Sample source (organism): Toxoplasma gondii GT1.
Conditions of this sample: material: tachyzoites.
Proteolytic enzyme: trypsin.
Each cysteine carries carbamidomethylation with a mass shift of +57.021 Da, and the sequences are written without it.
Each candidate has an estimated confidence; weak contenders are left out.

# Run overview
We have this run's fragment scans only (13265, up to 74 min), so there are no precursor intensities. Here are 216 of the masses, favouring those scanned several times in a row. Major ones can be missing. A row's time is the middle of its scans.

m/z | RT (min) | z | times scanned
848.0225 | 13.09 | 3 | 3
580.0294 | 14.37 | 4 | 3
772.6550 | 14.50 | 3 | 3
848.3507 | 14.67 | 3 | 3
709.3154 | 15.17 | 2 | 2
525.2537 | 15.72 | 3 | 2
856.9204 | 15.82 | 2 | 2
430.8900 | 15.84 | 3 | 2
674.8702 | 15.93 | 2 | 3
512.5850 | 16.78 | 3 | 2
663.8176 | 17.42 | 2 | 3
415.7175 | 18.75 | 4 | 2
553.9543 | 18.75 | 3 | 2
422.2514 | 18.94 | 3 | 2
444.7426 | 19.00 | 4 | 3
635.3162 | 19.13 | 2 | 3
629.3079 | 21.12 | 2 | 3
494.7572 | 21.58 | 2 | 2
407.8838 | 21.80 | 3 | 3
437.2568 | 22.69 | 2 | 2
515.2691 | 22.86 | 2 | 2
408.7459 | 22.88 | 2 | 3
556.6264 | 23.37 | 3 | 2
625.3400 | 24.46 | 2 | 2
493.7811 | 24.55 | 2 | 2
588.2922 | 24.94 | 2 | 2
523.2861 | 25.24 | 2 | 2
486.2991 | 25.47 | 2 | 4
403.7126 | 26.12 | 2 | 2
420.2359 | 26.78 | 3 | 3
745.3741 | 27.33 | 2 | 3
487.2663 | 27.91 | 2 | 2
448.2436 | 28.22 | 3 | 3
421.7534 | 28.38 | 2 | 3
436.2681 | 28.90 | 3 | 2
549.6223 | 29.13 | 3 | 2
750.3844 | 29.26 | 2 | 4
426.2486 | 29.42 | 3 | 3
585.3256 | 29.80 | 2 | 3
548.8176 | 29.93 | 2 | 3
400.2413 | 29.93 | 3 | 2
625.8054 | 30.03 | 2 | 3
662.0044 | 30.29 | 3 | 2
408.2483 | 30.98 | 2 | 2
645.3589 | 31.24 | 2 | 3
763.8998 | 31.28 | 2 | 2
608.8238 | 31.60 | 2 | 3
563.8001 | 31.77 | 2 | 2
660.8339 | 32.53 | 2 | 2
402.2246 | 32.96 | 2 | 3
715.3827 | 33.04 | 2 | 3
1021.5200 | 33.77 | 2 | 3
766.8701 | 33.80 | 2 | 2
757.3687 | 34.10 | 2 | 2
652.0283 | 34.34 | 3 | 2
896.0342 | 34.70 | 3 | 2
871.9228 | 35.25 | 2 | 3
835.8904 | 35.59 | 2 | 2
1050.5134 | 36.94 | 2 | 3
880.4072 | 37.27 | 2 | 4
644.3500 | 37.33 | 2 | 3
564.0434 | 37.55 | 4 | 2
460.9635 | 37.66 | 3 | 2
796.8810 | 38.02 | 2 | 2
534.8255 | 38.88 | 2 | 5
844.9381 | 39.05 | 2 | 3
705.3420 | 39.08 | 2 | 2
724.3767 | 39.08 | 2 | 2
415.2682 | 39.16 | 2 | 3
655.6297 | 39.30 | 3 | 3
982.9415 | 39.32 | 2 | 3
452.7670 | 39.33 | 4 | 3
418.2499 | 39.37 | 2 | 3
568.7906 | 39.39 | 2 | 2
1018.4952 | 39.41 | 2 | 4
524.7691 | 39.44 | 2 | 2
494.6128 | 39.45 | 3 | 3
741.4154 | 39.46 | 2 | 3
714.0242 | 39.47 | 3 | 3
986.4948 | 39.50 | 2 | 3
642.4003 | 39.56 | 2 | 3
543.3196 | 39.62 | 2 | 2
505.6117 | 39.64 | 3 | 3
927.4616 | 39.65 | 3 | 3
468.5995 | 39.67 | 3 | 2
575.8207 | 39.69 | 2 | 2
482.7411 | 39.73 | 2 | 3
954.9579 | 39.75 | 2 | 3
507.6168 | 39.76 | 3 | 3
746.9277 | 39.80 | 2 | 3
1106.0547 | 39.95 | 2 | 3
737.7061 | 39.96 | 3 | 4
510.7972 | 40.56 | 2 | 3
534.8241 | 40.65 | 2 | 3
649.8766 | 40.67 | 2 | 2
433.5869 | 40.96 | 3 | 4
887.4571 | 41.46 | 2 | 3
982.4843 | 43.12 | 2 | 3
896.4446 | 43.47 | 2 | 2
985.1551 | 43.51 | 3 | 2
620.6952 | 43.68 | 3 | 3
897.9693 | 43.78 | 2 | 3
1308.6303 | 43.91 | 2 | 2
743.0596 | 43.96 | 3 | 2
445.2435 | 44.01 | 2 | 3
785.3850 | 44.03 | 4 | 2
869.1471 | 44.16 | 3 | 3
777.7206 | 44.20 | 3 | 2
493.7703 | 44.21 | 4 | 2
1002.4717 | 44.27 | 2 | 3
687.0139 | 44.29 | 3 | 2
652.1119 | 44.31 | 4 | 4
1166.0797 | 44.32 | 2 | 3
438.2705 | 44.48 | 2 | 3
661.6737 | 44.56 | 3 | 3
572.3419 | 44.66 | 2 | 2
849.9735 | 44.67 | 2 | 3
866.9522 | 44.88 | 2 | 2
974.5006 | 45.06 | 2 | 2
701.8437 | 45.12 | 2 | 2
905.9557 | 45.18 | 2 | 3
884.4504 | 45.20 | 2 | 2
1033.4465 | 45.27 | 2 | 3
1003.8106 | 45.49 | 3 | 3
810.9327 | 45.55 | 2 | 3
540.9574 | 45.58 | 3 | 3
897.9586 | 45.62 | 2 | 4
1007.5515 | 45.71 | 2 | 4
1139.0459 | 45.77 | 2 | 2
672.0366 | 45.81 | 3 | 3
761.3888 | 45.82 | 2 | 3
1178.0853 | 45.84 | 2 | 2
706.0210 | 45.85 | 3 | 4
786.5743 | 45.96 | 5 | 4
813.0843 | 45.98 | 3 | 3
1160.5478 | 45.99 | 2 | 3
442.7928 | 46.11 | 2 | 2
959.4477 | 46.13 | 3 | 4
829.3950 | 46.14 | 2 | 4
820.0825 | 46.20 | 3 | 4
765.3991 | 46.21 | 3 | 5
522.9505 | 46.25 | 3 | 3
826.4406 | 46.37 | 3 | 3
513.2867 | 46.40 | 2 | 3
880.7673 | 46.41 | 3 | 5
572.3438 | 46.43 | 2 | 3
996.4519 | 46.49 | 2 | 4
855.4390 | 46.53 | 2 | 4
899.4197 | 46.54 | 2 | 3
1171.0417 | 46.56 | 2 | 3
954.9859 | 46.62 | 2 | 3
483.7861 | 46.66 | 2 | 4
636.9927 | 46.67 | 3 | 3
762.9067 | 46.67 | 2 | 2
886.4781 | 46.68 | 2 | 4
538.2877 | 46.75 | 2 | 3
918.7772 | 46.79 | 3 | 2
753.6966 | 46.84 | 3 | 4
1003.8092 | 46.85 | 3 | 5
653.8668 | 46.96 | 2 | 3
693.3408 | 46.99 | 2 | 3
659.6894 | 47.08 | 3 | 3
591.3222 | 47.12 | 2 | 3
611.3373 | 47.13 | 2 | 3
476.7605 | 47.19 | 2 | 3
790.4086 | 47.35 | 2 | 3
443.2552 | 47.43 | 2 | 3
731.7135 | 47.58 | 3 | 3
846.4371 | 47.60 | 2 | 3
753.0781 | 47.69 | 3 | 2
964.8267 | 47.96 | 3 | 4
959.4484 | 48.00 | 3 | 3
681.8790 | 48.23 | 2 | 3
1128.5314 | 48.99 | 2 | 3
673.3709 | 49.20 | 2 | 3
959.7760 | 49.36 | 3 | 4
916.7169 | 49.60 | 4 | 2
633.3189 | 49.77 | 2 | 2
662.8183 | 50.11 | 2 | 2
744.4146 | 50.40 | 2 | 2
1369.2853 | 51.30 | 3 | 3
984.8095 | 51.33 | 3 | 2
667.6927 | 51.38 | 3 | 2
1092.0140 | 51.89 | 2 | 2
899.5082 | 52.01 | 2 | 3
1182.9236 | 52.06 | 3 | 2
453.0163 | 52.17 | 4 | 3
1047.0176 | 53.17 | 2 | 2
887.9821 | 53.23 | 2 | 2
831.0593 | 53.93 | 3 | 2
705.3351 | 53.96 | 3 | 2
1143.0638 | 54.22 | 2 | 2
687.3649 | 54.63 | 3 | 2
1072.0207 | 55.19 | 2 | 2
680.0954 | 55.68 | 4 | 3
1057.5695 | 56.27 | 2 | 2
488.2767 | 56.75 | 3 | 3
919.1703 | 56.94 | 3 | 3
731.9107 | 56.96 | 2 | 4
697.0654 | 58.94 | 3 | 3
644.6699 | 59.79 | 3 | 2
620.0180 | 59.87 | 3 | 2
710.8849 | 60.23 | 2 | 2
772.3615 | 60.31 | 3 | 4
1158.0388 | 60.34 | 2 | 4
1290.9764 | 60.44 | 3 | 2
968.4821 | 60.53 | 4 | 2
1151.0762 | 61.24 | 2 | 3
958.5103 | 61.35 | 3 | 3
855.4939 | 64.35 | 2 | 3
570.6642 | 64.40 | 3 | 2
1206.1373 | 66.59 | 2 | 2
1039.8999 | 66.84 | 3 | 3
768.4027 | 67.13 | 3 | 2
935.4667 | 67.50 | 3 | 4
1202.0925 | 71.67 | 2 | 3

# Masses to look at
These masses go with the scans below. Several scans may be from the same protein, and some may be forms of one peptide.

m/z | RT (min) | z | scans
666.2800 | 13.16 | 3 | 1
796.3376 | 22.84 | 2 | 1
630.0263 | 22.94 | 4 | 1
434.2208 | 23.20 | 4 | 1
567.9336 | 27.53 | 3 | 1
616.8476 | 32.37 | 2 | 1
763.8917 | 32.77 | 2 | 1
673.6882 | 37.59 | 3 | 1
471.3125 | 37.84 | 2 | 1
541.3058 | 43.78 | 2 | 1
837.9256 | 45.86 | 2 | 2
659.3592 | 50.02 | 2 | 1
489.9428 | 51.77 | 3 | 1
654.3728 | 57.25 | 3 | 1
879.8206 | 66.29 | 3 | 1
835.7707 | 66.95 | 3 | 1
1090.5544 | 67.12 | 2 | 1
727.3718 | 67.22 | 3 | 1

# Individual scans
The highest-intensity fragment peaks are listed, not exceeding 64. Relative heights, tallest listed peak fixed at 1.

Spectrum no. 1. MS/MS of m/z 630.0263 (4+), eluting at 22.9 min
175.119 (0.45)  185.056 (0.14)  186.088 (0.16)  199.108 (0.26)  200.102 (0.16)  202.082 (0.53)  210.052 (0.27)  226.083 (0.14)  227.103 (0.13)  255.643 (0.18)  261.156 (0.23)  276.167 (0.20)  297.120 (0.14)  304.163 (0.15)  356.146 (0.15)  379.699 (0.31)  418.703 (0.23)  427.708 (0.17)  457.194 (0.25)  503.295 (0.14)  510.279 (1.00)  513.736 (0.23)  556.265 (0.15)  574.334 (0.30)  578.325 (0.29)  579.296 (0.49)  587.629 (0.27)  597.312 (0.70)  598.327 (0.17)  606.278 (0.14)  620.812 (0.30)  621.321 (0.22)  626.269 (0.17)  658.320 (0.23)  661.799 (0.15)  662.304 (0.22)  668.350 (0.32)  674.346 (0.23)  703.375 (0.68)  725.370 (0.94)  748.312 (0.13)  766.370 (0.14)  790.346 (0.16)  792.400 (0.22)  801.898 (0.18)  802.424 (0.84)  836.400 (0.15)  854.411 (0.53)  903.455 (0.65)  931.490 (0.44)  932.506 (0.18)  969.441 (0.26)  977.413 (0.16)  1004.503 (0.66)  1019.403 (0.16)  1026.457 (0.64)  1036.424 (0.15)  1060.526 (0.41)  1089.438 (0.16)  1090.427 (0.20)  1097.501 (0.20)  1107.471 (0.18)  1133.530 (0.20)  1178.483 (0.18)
Annotated peaks: 175.12 = y1 +R, 276.17 = y2 +T, 510.28 = y4 +PH, 255.64 = y4 2+, 597.31 = y5 +S, 668.35 = y6 +A, 725.37 = y7 +G, 854.41 = y8 +E, 427.71 = y8 2+, 969.44 = y9 +D, 1026.46 = y10 +G, 513.74 = y10 2+, 1097.50 = y11 +A, 606.28 = y12 2+ +N, 202.08 = b2 +SN, 748.31 = b6, 1036.42 = b10, 1178.48 = b12 +AA, 579.30 = y5-H2O, 836.40 = y8-H2O, 418.70 = y8-H2O 2+, 661.80 = y13-NH3 2+, 185.06 = b2-NH3, 1089.44 = b11-H2O, 1090.43 = b11-NH3, 186.09 = int. NA, 200.10 = int. AQ, 662.30 = y13-NH3 2+ 13C
Possible sequences: {"SNFDFHSGGSAAQNAGDEGASPHTR": "confident, 99%"}

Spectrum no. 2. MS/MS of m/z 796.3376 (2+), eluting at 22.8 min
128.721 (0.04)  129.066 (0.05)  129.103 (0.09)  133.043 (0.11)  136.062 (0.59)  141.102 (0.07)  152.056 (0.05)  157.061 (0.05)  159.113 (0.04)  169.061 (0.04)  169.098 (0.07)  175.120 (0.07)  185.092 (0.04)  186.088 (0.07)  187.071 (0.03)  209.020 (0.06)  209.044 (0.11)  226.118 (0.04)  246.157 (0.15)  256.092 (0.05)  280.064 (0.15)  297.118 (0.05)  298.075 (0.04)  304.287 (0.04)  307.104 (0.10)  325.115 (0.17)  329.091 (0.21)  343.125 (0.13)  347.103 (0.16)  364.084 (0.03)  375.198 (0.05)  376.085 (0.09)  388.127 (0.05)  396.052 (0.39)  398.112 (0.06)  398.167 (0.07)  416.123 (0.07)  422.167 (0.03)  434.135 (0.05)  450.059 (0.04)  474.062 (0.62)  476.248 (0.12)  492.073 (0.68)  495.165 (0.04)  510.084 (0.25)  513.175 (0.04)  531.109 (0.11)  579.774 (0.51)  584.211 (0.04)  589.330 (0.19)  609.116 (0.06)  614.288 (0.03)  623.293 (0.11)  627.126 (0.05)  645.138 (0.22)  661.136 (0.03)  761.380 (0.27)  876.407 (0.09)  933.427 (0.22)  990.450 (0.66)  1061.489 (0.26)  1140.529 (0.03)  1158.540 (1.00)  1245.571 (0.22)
Annotated peaks: 175.12 = y1 +R, 246.16 = y2 +A, 375.20 = y3 +E, 476.25 = y4 +T, 589.33 = y5 +I, 761.38 = y7 +GD, 876.41 = y8 +D, 933.43 = y9 +G, 990.45 = y10 +G, 1061.49 = y11 +A, 1158.54 = y12 +P, 579.77 = y12 2+, 1245.57 = y13 +S, 623.29 = y13 2+, 187.07 = b2 +EG, 347.10 = b3 +C, 434.14 = b4 +S, 1140.53 = y12-H2O, 614.29 = y13-H2O 2+, 169.06 = b2-H2O, 329.09 = b3-H2O, 416.12 = b4-H2O, 513.18 = b5-H2O, 584.21 = b6-H2O, 129.07 = int. AG, 141.10 = int. PA-CO, 169.10 = int. PA, 185.09 = int. SP, 186.09 = int. AGG, 226.12 = int. PAG, 398.17 = int. PAGGD, 133.04 = C(cam) immonium
Possible sequences: {"EGCSPAGGDGDITEAR": "confident, 99%"}

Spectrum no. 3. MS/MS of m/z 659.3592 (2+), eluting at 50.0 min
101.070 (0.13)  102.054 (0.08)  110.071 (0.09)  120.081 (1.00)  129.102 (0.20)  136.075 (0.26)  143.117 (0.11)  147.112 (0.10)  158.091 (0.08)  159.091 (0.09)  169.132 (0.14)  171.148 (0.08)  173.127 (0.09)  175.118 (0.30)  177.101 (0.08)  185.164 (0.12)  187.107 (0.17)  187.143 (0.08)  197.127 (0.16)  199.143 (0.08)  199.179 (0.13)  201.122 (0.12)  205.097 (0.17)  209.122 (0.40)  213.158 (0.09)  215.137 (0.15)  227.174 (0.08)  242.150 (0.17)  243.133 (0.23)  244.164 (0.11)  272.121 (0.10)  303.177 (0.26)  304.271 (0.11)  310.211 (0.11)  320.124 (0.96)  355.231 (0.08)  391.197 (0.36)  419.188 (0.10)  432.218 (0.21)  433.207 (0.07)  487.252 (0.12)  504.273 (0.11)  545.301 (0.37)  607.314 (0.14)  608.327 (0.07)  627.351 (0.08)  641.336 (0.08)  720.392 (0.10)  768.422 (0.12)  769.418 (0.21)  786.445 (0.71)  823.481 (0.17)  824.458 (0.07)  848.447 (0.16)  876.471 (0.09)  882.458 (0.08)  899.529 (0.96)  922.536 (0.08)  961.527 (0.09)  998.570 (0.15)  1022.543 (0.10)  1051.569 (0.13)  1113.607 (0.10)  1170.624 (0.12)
Annotated peaks: 175.12 = y1 +R, 303.18 = y2 +Q, 432.22 = y3 +E, 545.30 = y4 +L, 786.45 = y6 +QL, 899.53 = y7 +L, 205.10 = b2 +FG, 320.12 = b3 +D, 419.19 = b4 +V, 158.09 = y1-NH3, 769.42 = y6-NH3, 177.10 = a2, 391.20 = a4, 185.16 = int. VL-CO, 199.18 = int. LL-CO, 213.16 = int. VL, 215.14 = int. LE-CO, 227.17 = int. LL, 242.15 = int. LQ, 243.13 = int. LE, 272.12 = int. GDV, 355.23 = int. LQL, 101.07 = Q immonium, 102.05 = E immonium, 120.08 = F immonium
Possible sequences: {"FGDVLQLLEQR": "confident, 99%"}

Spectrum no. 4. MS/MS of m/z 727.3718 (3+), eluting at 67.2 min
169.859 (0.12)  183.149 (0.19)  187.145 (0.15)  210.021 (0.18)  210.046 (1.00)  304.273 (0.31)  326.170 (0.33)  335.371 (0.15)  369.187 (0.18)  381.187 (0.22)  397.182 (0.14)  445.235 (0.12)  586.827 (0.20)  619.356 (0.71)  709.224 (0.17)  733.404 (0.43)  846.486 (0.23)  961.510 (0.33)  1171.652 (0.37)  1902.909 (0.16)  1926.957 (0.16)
Annotated peaks: 619.36 = y5, 733.40 = y6 +N, 846.49 = y7 +I, 961.51 = y8 +D, 1171.65 = y10 +PL, 326.17 = int. PLD
Possible sequences: {"DGTDFNVLFPLDINPFTVR": "fairly confident, 90%"}

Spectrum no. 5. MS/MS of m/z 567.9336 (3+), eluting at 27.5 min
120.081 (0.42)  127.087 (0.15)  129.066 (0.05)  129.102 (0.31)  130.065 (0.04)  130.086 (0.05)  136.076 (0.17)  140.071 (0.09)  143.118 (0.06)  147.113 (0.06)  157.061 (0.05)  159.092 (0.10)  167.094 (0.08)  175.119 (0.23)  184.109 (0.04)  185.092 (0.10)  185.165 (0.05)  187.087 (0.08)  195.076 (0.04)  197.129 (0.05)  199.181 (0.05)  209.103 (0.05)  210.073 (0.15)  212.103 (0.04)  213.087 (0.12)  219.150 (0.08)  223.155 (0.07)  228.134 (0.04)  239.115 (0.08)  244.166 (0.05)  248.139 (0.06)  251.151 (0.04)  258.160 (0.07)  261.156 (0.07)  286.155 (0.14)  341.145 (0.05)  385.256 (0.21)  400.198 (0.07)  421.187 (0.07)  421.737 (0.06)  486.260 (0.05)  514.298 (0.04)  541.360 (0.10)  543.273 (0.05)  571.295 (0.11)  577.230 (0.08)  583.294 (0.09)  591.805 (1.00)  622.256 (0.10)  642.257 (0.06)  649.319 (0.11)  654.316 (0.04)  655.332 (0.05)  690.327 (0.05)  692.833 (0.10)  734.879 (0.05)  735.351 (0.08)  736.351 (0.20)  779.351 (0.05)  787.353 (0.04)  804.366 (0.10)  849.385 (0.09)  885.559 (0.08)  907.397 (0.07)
Annotated peaks: 175.12 = y1 +R, 385.26 = y3 +PI, 541.36 = y4 +R, 421.74 = y6 2+ +WD, 486.26 = y7 2+ +E, 543.27 = y8 2+ +N, 591.81 = y9 2+ +P, 649.32 = y10 2+ +D, 692.83 = y11 2+ +S, 736.35 = y12 2+ +S, 583.29 = y9-NH3 2+, 213.09 = b2-H2O, 341.15 = int. PNE, 642.26 = int. PNEWD, 159.09 = W immonium
Possible sequences: {"ETSSDPNEWDRPIR": "confident, 99%"}

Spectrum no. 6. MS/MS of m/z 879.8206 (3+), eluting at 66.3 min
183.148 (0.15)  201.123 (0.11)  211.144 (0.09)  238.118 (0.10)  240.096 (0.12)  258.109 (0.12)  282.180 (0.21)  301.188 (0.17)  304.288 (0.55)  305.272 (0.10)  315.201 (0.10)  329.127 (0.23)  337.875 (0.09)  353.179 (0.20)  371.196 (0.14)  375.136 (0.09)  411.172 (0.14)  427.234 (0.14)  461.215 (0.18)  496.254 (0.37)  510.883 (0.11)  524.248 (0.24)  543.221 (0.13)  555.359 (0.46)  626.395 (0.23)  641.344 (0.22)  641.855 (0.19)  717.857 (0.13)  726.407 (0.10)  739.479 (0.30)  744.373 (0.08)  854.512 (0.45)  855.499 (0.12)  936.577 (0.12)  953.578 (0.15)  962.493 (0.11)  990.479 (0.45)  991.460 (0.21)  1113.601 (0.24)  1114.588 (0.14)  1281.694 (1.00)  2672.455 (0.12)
Annotated peaks: 555.36 = y5, 626.40 = y6 +A, 739.48 = y7 +L, 854.51 = y8 +D, 953.58 = y9 +V, 1113.60 = y10 +C, 1281.69 = y12 +PA, 641.34 = y12 2+, 258.11 = b2 +EQ, 371.20 = b3 +L, 962.49 = b8, 240.10 = b2-H2O, 353.18 = b3-H2O, 744.37 = b6-H2O, 183.15 = int. LP-CO, 201.12 = int. SL, 211.14 = int. LP, 282.18 = int. LPA, 329.13 = int. PAC, 543.22 = int. PACVD
Possible sequences: {"EQLFPFSLPALLPACVDLAPVAIR": "fairly confident, 90%"}

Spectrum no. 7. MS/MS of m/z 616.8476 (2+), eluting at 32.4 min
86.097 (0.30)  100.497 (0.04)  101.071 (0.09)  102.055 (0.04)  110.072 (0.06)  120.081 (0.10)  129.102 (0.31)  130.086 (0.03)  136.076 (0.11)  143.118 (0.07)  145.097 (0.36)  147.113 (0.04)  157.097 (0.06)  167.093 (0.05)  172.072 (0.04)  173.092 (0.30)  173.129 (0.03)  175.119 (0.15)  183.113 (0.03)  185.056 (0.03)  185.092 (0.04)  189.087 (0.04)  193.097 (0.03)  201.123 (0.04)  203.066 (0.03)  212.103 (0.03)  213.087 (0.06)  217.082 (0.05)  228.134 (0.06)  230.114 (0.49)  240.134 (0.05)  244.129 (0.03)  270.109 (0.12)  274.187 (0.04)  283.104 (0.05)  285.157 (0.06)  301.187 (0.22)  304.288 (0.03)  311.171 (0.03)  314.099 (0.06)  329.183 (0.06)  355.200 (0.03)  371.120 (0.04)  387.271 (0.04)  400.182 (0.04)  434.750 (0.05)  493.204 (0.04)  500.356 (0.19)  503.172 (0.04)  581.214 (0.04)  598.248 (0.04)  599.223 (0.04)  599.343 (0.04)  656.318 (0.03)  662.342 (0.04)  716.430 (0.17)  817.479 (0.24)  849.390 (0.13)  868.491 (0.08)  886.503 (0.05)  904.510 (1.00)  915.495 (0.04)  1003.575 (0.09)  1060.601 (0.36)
Annotated peaks: 175.12 = y1 +R, 274.19 = y2 +V, 387.27 = y3 +I, 500.36 = y4 +L, 716.43 = y6 +TD, 817.48 = y7 +T, 904.51 = y8 +S, 1003.58 = y9 +V, 1060.60 = y10 +G, 173.09 = b2 +TA, 230.11 = b3 +G, 329.18 = b4 +V, 886.50 = y8-H2O, 212.10 = b3-H2O, 311.17 = b4-H2O, 145.10 = a2, 301.19 = a4, 129.10 = int. GV-CO, 157.10 = int. GV, 189.09 = int. ST, 217.08 = int. TD, 228.13 = int. AGV, 244.13 = int. GVS, 86.10 = L/I immonium
Possible sequences: {"TAGVSTTDLIVR": "confident, 99%"}

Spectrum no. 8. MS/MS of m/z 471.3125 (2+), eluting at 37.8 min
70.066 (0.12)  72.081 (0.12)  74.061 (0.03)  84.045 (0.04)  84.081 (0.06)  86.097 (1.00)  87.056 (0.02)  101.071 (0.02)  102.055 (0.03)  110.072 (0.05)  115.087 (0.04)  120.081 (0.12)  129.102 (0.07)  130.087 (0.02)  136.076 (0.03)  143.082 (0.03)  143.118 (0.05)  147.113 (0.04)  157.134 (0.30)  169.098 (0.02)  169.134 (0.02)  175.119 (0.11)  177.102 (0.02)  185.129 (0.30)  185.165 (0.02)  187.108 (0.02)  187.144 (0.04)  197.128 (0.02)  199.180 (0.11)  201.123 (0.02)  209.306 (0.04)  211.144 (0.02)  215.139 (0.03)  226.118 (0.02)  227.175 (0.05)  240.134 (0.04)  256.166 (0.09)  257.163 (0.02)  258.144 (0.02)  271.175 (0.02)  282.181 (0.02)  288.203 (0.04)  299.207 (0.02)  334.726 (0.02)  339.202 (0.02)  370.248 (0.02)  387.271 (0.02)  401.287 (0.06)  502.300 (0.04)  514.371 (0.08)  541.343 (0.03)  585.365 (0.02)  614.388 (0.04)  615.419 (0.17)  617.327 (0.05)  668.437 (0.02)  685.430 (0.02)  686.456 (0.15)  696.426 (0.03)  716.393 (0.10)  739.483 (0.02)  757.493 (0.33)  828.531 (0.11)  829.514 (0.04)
Annotated peaks: 175.12 = y1 +R, 288.20 = y2 +L, 401.29 = y3 +L, 514.37 = y4 +L, 615.42 = y5 +T, 686.46 = y6 +A, 757.49 = y7 +A, 828.53 = y8 +A, 185.13 = b2 +LA, 256.17 = b3 +A, 271.18 = y2-NH3, 299.21 = y5-H2O 2+, 334.73 = y6-H2O 2+, 739.48 = y7-H2O, 370.25 = y7-H2O 2+, 157.13 = a2, 115.09 = int. AA-CO, 143.08 = int. AA, 187.14 = int. TL-CO, 197.13 = int. TL-H2O, 199.18 = int. LL-CO, 215.14 = int. TL, 227.18 = int. LL, 74.06 = T immonium, 86.10 = L/I immonium
Possible sequences: {"LAAATLLLR": "confident, 99%"}

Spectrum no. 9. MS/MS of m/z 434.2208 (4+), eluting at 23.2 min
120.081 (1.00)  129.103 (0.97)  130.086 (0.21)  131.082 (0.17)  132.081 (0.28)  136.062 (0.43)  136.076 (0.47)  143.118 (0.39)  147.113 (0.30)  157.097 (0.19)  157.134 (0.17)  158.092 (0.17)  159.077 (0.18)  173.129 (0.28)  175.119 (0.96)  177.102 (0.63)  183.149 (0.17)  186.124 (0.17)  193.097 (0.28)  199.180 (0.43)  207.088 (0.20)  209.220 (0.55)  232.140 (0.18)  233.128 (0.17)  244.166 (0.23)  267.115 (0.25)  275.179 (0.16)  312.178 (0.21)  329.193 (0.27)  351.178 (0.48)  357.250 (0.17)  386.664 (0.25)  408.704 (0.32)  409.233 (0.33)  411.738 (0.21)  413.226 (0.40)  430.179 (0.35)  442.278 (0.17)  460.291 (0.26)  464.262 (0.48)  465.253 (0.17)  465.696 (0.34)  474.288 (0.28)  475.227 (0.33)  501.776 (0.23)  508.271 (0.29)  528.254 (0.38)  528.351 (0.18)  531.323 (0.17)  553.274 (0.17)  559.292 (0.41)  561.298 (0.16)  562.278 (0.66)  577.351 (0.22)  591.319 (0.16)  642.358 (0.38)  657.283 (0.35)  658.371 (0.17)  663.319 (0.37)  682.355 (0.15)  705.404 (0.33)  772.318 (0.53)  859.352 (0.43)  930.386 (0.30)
Annotated peaks: 175.12 = y1 +R, 312.18 = y2 +H, 413.23 = y3 +T, 528.25 = y4 +D, 657.28 = y5 +E, 772.32 = y6 +D, 386.66 = y6 2+, 859.35 = y7 +S, 430.18 = y7 2+, 930.39 = y8 +A, 465.70 = y8 2+, 351.18 = b3 +NVH, 464.26 = b4 +L, 577.35 = b5 +I, 705.40 = b7 +AG, 158.09 = y1-NH3, 186.12 = a2
Possible sequences: {"NVHLIAGVASDEDTHR": "confident, 99%"}

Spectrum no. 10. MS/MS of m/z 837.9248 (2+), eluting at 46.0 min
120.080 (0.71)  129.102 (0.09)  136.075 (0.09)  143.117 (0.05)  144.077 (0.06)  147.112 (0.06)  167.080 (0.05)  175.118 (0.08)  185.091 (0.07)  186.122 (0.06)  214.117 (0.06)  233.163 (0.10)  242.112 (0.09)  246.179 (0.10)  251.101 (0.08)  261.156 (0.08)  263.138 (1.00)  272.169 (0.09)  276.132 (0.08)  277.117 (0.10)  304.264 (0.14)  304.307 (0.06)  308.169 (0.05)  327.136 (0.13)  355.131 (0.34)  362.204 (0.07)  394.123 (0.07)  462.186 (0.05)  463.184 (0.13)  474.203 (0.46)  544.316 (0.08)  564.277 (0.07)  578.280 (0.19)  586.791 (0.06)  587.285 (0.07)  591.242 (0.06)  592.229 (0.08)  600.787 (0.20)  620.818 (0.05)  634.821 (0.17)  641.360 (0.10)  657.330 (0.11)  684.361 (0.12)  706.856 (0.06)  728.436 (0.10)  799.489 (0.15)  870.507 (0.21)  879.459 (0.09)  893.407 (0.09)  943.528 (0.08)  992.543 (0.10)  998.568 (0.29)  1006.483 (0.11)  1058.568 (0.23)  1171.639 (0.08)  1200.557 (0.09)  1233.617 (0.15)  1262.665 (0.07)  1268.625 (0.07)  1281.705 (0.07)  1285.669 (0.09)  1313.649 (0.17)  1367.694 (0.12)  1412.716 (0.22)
Annotated peaks: 175.12 = y1 +R, 544.32 = y6, 728.44 = y8 +AL, 870.51 = y10 +AA, 998.57 = y11 +Q, 1281.71 = y14 +PSV, 641.36 = y14 2+, 394.12 = b3 +DYD, 251.10 = a2, 136.08 = Y immonium
Possible sequences: {"DYDPSVQAAALAAAVGR": "fairly confident, 90%"}

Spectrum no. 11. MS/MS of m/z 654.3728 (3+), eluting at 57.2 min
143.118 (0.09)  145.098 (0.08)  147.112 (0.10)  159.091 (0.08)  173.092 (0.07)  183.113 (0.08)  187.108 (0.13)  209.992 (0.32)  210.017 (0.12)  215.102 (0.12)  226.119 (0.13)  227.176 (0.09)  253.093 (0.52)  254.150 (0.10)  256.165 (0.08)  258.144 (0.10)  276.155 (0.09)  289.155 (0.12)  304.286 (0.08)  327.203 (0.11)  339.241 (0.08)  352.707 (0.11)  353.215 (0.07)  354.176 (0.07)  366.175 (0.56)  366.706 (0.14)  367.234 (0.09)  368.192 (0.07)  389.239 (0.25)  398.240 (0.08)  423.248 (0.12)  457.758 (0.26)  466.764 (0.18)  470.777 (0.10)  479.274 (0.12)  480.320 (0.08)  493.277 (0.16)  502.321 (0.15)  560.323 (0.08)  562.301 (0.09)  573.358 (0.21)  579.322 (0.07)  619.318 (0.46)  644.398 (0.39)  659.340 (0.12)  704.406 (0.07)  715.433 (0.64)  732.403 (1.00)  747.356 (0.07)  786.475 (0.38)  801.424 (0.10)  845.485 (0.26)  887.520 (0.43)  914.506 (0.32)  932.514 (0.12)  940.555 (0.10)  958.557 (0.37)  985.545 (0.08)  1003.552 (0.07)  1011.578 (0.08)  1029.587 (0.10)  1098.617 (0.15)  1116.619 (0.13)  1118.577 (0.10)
Annotated peaks: 147.11 = y1 +K, 276.16 = y2 +E, 389.24 = y3 +L, 502.32 = y4 +L, 573.36 = y5 +A, 644.40 = y6 +A, 715.43 = y7 +A, 786.48 = y8 +A, 887.52 = y9 +T, 958.56 = y10 +A, 1029.59 = y11 +A, 1116.62 = y12 +S, 253.09 = b2 +DH, 366.18 = b3 +L, 562.30 = b5 +PV, 619.32 = b6 +G, 732.40 = b7 +L, 366.71 = b7 2+, 845.49 = b8 +L, 423.25 = b8 2+, 932.51 = b9 +S, 466.76 = b9 2+, 1003.55 = b10 +A, 258.14 = y2-H2O, 940.56 = y10-H2O, 470.78 = y10-H2O 2+, 1011.58 = y11-H2O, 1098.62 = y12-H2O, 914.51 = b9-H2O, 457.76 = b9-H2O 2+, 985.55 = b10-H2O, 493.28 = b10-H2O 2+, 579.32 = b12-H2O 2+, 704.41 = a7, 145.10 = int. AT-CO, 173.09 = int. AT, 227.18 = int. LL, 254.15 = int. PVG, 256.17 = int. AAL, 327.20 = int. AAAL, 367.23 = int. LPVG, 480.32 = int. PVGLL
Possible sequences: {"DHLPVGLLSAATAAAALLEK": "confident, 99%"}

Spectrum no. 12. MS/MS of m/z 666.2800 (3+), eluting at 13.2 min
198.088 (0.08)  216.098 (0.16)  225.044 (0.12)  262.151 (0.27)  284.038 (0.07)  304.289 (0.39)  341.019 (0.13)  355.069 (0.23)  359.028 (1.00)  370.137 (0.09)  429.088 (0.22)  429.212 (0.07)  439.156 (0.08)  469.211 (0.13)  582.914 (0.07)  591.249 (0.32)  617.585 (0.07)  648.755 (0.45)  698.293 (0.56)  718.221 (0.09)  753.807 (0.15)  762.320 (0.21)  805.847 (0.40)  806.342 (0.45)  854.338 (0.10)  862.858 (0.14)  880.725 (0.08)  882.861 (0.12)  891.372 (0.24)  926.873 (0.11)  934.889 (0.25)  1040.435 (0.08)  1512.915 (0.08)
Annotated peaks: 262.15 = y2 +SR, 469.21 = y7 2+, 591.25 = y9 2+ +ED, 648.76 = y10 2+ +D, 698.29 = y11 2+ +V, 762.32 = y12 2+ +Q, 805.85 = y13 2+ +S, 862.86 = y14 2+ +N, 891.37 = y15 2+ +G, 934.89 = y16 2+ +S, 216.10 = b3 +GAS, 753.81 = y12-NH3 2+, 854.34 = y14-NH3 2+, 882.86 = y15-NH3 2+, 198.09 = b3-H2O, 370.14 = b5-NH3, 429.21 = int. NSQV, 806.34 = y13 2+ 13C
Possible sequences: {"GASGNSQVDEDCTREESR": "confident, 99%"}

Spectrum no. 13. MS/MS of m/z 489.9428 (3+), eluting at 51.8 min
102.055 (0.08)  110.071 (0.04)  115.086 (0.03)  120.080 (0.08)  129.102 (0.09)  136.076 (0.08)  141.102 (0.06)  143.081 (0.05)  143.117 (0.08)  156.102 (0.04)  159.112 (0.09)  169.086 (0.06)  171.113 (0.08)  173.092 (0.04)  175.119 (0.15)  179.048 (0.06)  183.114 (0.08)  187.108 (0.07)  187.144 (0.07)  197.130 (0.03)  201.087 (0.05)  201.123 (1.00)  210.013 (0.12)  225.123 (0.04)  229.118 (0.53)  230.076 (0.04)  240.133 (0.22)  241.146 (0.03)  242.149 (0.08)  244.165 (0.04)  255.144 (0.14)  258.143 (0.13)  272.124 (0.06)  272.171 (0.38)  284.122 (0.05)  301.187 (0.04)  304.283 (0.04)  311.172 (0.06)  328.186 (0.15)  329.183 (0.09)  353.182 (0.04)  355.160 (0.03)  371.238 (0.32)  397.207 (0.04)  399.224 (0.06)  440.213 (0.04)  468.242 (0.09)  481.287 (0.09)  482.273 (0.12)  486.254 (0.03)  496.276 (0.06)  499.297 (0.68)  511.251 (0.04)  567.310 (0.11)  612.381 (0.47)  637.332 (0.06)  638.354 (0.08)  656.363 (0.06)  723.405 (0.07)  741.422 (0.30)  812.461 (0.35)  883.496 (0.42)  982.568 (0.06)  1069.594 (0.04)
Annotated peaks: 175.12 = y1 +R, 272.17 = y2 +P, 371.24 = y3 +V, 499.30 = y4 +Q, 612.38 = y5 +L, 741.42 = y6 +E, 812.46 = y7 +A, 883.50 = y8 +A, 982.57 = y9 +V, 1069.59 = y10 +S, 229.12 = b2 +DL, 328.19 = b3 +V, 399.22 = b4 +A, 486.25 = b5 +S, 656.36 = b7 +VA, 255.14 = y2-NH3, 481.29 = y4-H2O, 482.27 = y4-NH3, 723.41 = y6-H2O, 468.24 = b5-H2O, 567.31 = b6-H2O, 638.35 = b7-H2O, 201.12 = a2, 115.09 = int. AA-CO, 143.08 = int. AA, 143.12 = int. VA-CO, 159.11 = int. SV-CO, 171.11 = int. VA, 173.09 = int. AE-CO, 187.11 = int. SV, 197.13 = int. VP, 201.09 = int. AE, 240.13 = int. VAS-H2O, 242.15 = int. LQ, 258.14 = int. VAS, 272.12 = int. AAE, 329.18 = int. ASVA, 102.06 = E immonium
Possible sequences: {"DLVASVAAELQVPR": "confident, 99%"}

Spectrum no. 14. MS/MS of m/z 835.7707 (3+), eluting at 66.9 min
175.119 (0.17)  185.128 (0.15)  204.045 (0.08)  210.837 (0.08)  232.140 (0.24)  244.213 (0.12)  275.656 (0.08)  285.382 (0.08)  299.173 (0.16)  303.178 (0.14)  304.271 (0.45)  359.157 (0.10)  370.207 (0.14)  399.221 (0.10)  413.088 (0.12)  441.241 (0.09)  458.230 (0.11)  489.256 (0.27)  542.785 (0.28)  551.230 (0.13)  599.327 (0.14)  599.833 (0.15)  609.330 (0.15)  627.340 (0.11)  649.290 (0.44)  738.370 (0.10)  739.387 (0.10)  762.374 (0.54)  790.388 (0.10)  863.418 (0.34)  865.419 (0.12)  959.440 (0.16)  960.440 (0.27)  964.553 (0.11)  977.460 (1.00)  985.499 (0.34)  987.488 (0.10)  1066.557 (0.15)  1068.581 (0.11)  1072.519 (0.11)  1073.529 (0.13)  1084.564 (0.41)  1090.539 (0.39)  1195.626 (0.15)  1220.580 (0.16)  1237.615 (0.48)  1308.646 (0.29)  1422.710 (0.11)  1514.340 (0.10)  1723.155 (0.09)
Annotated peaks: 175.12 = y1 +R, 232.14 = y2 +G, 303.18 = y3 +A, 489.26 = y4 +W, 649.29 = y5 +C, 762.37 = y6 +I, 863.42 = y7 +T, 977.46 = y8 +N, 1090.54 = y9 +L, 1237.62 = y10 +F, 1308.65 = y11 +A, 185.13 = b2 +AL, 370.21 = b4 +GQ, 441.24 = b5 +A, 627.34 = b7 +SV, 985.50 = b11, 1084.56 = b12 +V, 959.44 = y8-H2O, 960.44 = y8-NH3, 1072.52 = y9-H2O, 1073.53 = y9-NH3, 1220.58 = y10-NH3, 609.33 = b7-H2O, 1066.56 = b12-H2O, 299.17 = int. LGQ, 359.16 = int. TAAD, 399.22 = int. ADVL
Possible sequences: {"ALGQASVTAADVLAFLNTICWAGR": "confident, 99%"}

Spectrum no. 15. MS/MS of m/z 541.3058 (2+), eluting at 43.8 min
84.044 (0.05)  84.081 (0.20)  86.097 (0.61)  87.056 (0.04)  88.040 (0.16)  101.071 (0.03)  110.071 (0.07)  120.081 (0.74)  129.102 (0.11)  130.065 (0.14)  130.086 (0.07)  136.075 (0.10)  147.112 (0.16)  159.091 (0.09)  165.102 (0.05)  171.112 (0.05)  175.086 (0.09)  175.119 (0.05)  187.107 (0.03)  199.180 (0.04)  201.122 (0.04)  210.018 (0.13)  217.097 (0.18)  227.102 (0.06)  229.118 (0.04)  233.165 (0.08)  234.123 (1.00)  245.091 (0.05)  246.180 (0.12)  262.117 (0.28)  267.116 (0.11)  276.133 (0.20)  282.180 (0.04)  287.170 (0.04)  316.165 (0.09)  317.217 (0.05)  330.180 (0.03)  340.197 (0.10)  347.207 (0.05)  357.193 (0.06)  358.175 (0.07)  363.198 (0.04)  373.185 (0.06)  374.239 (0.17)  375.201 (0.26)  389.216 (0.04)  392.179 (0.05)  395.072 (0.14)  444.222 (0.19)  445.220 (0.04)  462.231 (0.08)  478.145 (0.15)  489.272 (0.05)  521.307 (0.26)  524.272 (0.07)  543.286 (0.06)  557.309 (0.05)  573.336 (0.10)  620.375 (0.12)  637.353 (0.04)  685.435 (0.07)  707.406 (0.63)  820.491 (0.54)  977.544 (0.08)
Annotated peaks: 147.11 = y1 +K, 246.18 = y2 +V, 317.22 = y3 +A, 374.24 = y4 +G, 521.31 = y5 +F, 620.38 = y6 +V, 707.41 = y7 +S, 820.49 = y8 +L, 262.12 = b2 +NF, 375.20 = b3 +L, 462.23 = b4 +S, 129.10 = y1-H2O, 130.09 = y1-NH3, 245.09 = b2-NH3, 357.19 = b3-H2O, 358.18 = b3-NH3, 444.22 = b4-H2O, 543.29 = b5-H2O, 87.06 = a1, 234.12 = a2, 347.21 = a3, 171.11 = int. AV, 187.11 = int. SV, 201.12 = int. LS, 276.13 = int. FGA, 84.08 = K-NH3 immonium, 86.10 = L/I immonium, 120.08 = F immonium
Possible sequences: {"NFLSVFGAVK": "confident, 99%"}

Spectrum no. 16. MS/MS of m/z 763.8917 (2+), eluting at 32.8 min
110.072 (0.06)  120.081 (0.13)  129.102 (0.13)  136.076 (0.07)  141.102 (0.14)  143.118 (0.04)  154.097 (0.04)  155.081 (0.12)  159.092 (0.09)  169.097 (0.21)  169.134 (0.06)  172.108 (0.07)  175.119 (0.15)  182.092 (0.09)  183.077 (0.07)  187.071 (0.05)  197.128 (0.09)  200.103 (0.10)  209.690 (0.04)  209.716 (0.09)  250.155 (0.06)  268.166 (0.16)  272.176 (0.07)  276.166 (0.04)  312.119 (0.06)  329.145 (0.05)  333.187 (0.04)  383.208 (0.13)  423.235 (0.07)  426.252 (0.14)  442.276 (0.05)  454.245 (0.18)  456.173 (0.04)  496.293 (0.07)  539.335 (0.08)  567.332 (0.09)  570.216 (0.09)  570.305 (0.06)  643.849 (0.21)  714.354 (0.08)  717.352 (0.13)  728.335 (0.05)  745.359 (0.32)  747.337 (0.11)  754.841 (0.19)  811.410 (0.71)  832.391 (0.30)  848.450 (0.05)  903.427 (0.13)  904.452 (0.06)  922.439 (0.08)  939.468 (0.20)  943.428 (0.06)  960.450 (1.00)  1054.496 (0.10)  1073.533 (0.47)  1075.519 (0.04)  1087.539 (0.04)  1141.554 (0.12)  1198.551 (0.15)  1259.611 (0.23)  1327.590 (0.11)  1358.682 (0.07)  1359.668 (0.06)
Annotated peaks: 175.12 = y1 +R, 745.36 = y7, 832.39 = y8 +S, 903.43 = y9 +A, 960.45 = y10 +G, 1073.53 = y11 +L, 1259.61 = y12 +W, 1358.68 = y13 +V, 169.10 = b2 +AP, 268.17 = b3 +V, 454.25 = b4 +W, 567.33 = b5 +L, 728.34 = y7-NH3, 943.43 = y10-NH3, 250.16 = b3-H2O, 141.10 = a2, 426.25 = a4, 539.34 = a5, 169.13 = int. PV-CO, 197.13 = int. PV, 383.21 = int. PVW, 496.29 = int. PVWL, 159.09 = W immonium
Possible sequences: {"APVWLGASPANSSNR": "confident, 99%"}

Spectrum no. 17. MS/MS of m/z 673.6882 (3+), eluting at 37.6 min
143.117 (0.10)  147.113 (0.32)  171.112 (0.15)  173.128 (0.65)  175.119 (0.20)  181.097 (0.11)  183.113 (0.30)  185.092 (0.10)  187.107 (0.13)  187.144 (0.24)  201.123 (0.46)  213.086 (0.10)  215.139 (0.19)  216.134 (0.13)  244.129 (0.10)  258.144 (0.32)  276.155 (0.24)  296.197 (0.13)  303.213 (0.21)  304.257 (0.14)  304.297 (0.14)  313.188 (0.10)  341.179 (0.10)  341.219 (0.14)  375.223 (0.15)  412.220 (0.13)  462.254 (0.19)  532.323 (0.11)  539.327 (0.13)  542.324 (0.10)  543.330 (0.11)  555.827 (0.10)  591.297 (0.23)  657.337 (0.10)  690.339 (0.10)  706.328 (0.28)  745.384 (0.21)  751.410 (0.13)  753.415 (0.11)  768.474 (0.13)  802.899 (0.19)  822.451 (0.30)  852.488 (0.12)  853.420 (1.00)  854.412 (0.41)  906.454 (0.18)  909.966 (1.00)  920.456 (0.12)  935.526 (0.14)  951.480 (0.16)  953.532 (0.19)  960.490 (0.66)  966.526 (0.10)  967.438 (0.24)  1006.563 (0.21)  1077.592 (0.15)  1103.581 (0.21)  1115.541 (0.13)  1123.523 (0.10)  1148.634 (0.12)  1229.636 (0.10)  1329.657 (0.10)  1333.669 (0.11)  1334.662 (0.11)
Annotated peaks: 147.11 = y1 +K, 276.16 = y2 +E, 375.22 = y3 +V, 462.25 = y4 +S, 591.30 = y5 +E, 706.33 = y6 +D, 967.44 = y8 +NF, 1123.52 = y10 +GV, 1333.67 = y12 +PL, 745.38 = y13 2+ +R, 802.90 = y14 2+ +D, 853.42 = y15 2+ +T, 909.97 = y16 2+ +L, 960.49 = y17 2+ +T, 201.12 = b2 +VT, 953.53 = b9, 258.14 = y2-H2O, 951.48 = y17-H2O 2+, 183.11 = b2-H2O, 296.20 = b3-H2O, 935.53 = b9-H2O, 1148.63 = b11-H2O, 173.13 = a2, 143.12 = int. LG-CO, 171.11 = int. LG, 187.11 = int. SV, 187.14 = int. TL-CO, 215.14 = int. TL, 1334.66 = y12 13C
Possible sequences: {"VTLTDRPLGVNFDESVEK": "confident, 99%"}

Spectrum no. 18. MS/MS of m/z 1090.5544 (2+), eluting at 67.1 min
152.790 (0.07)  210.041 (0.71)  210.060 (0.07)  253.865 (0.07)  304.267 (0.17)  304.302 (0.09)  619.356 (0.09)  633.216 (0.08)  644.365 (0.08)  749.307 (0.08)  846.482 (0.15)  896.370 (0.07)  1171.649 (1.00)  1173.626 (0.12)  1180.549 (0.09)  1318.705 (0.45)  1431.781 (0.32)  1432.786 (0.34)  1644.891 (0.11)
The same neutral mass as scan 4, in a different charge state and at about the same time. The peaks in common include that scan's y5, y7 and y10.
Annotated peaks: 619.36 = y5, 846.48 = y7 +IN, 1171.65 = y10 +PLD, 1318.71 = y11 +F, 1431.78 = y12 +L, 1644.89 = y14 +NV, 749.31 = b7, 633.22 = b6-NH3, 1432.79 = y12 13C
Possible sequences: {"DGTDFNVLFPLDINPFTVR": "fairly confident, 90%"}

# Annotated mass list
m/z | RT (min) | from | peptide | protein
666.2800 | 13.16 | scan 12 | GASGNSQVDEDCTREESR | Uncharacterized protein (S7W3B9)
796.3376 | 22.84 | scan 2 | EGCSPAGGDGDITEAR | Uncharacterized protein (S7W3B9)
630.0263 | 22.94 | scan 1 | SNFDFHSGGSAAQNAGDEGASPHTR | Uncharacterized protein (S7W3B9)
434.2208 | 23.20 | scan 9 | NVHLIAGVASDEDTHR | choline-phosphate cytidylyltransferase (S7UM67)
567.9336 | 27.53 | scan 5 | ETSSDPNEWDRPIR | choline-phosphate cytidylyltransferase (S7UM67)
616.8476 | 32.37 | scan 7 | TAGVSTTDLIVR | choline-phosphate cytidylyltransferase (S7UM67)
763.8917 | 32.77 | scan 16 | APVWLGASPANSSNR | KHDC4/BBP-like KH-domain type I domain-containing protein (S7W5P4)
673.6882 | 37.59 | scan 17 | VTLTDRPLGVNFDESVEK | choline-phosphate cytidylyltransferase (S7UM67)
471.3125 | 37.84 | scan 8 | LAAATLLLR | Uncharacterized protein (S7W3B9)
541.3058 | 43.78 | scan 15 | NFLSVFGAVK | KHDC4/BBP-like KH-domain type I domain-containing protein (S7W5P4)
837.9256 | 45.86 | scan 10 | DYDPSVQAAALAAAVGR | GPN-loop GTPase (S7UN15)
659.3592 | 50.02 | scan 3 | FGDVLQLLEQR | GPN-loop GTPase (S7UN15)
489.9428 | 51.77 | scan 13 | DLVASVAAELQVPR | Histone family DNA-binding protein (S7UX05)
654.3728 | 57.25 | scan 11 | DHLPVGLLSAATAAAALLEK | Uncharacterized protein (S7W3B9)
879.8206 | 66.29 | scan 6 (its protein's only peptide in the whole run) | EQLFPFSLPALLPACVDLAPVAIR | Uncharacterized protein (S7UXK1) (rests on one peptide)
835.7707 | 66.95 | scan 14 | ALGQASVTAADVLAFLNTICWAGR | Uncharacterized protein (S7W3B9)
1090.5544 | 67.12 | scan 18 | DGTDFNVLFPLDINPFTVR | Uncharacterized protein (S7W3B9)
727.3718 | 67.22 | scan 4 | DGTDFNVLFPLDINPFTVR | Uncharacterized protein (S7W3B9)

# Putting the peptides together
- Scans 1, 2, 4, 8, 11, 12, 14 and 18: 7 peptides of Uncharacterized protein (TGGT1_203980, S7W3B9). These scans cover residues 234-258, 460-475, 606-624, 744-752, 1199-1216, 1326-1349 and 1421-1440 of its 1920 residues.
- Scans 3 and 10: 2 peptides of GPN-loop GTPase (TGGT1_285720, S7UN15). These scans cover residues 156-166 and 352-368 of its 429 residues.
- Scans 5, 7, 9 and 17: 4 peptides of choline-phosphate cytidylyltransferase (TGGT1_216930, S7UM67). These scans cover residues 39-52, 79-94, 192-203 and 255-272 of its 329 residues.
- Scans 15 and 16: 2 peptides of KHDC4/BBP-like KH-domain type I domain-containing protein (TGGT1_226320, S7W5P4). These scans cover residues 163-172 and 402-416 of its 720 residues.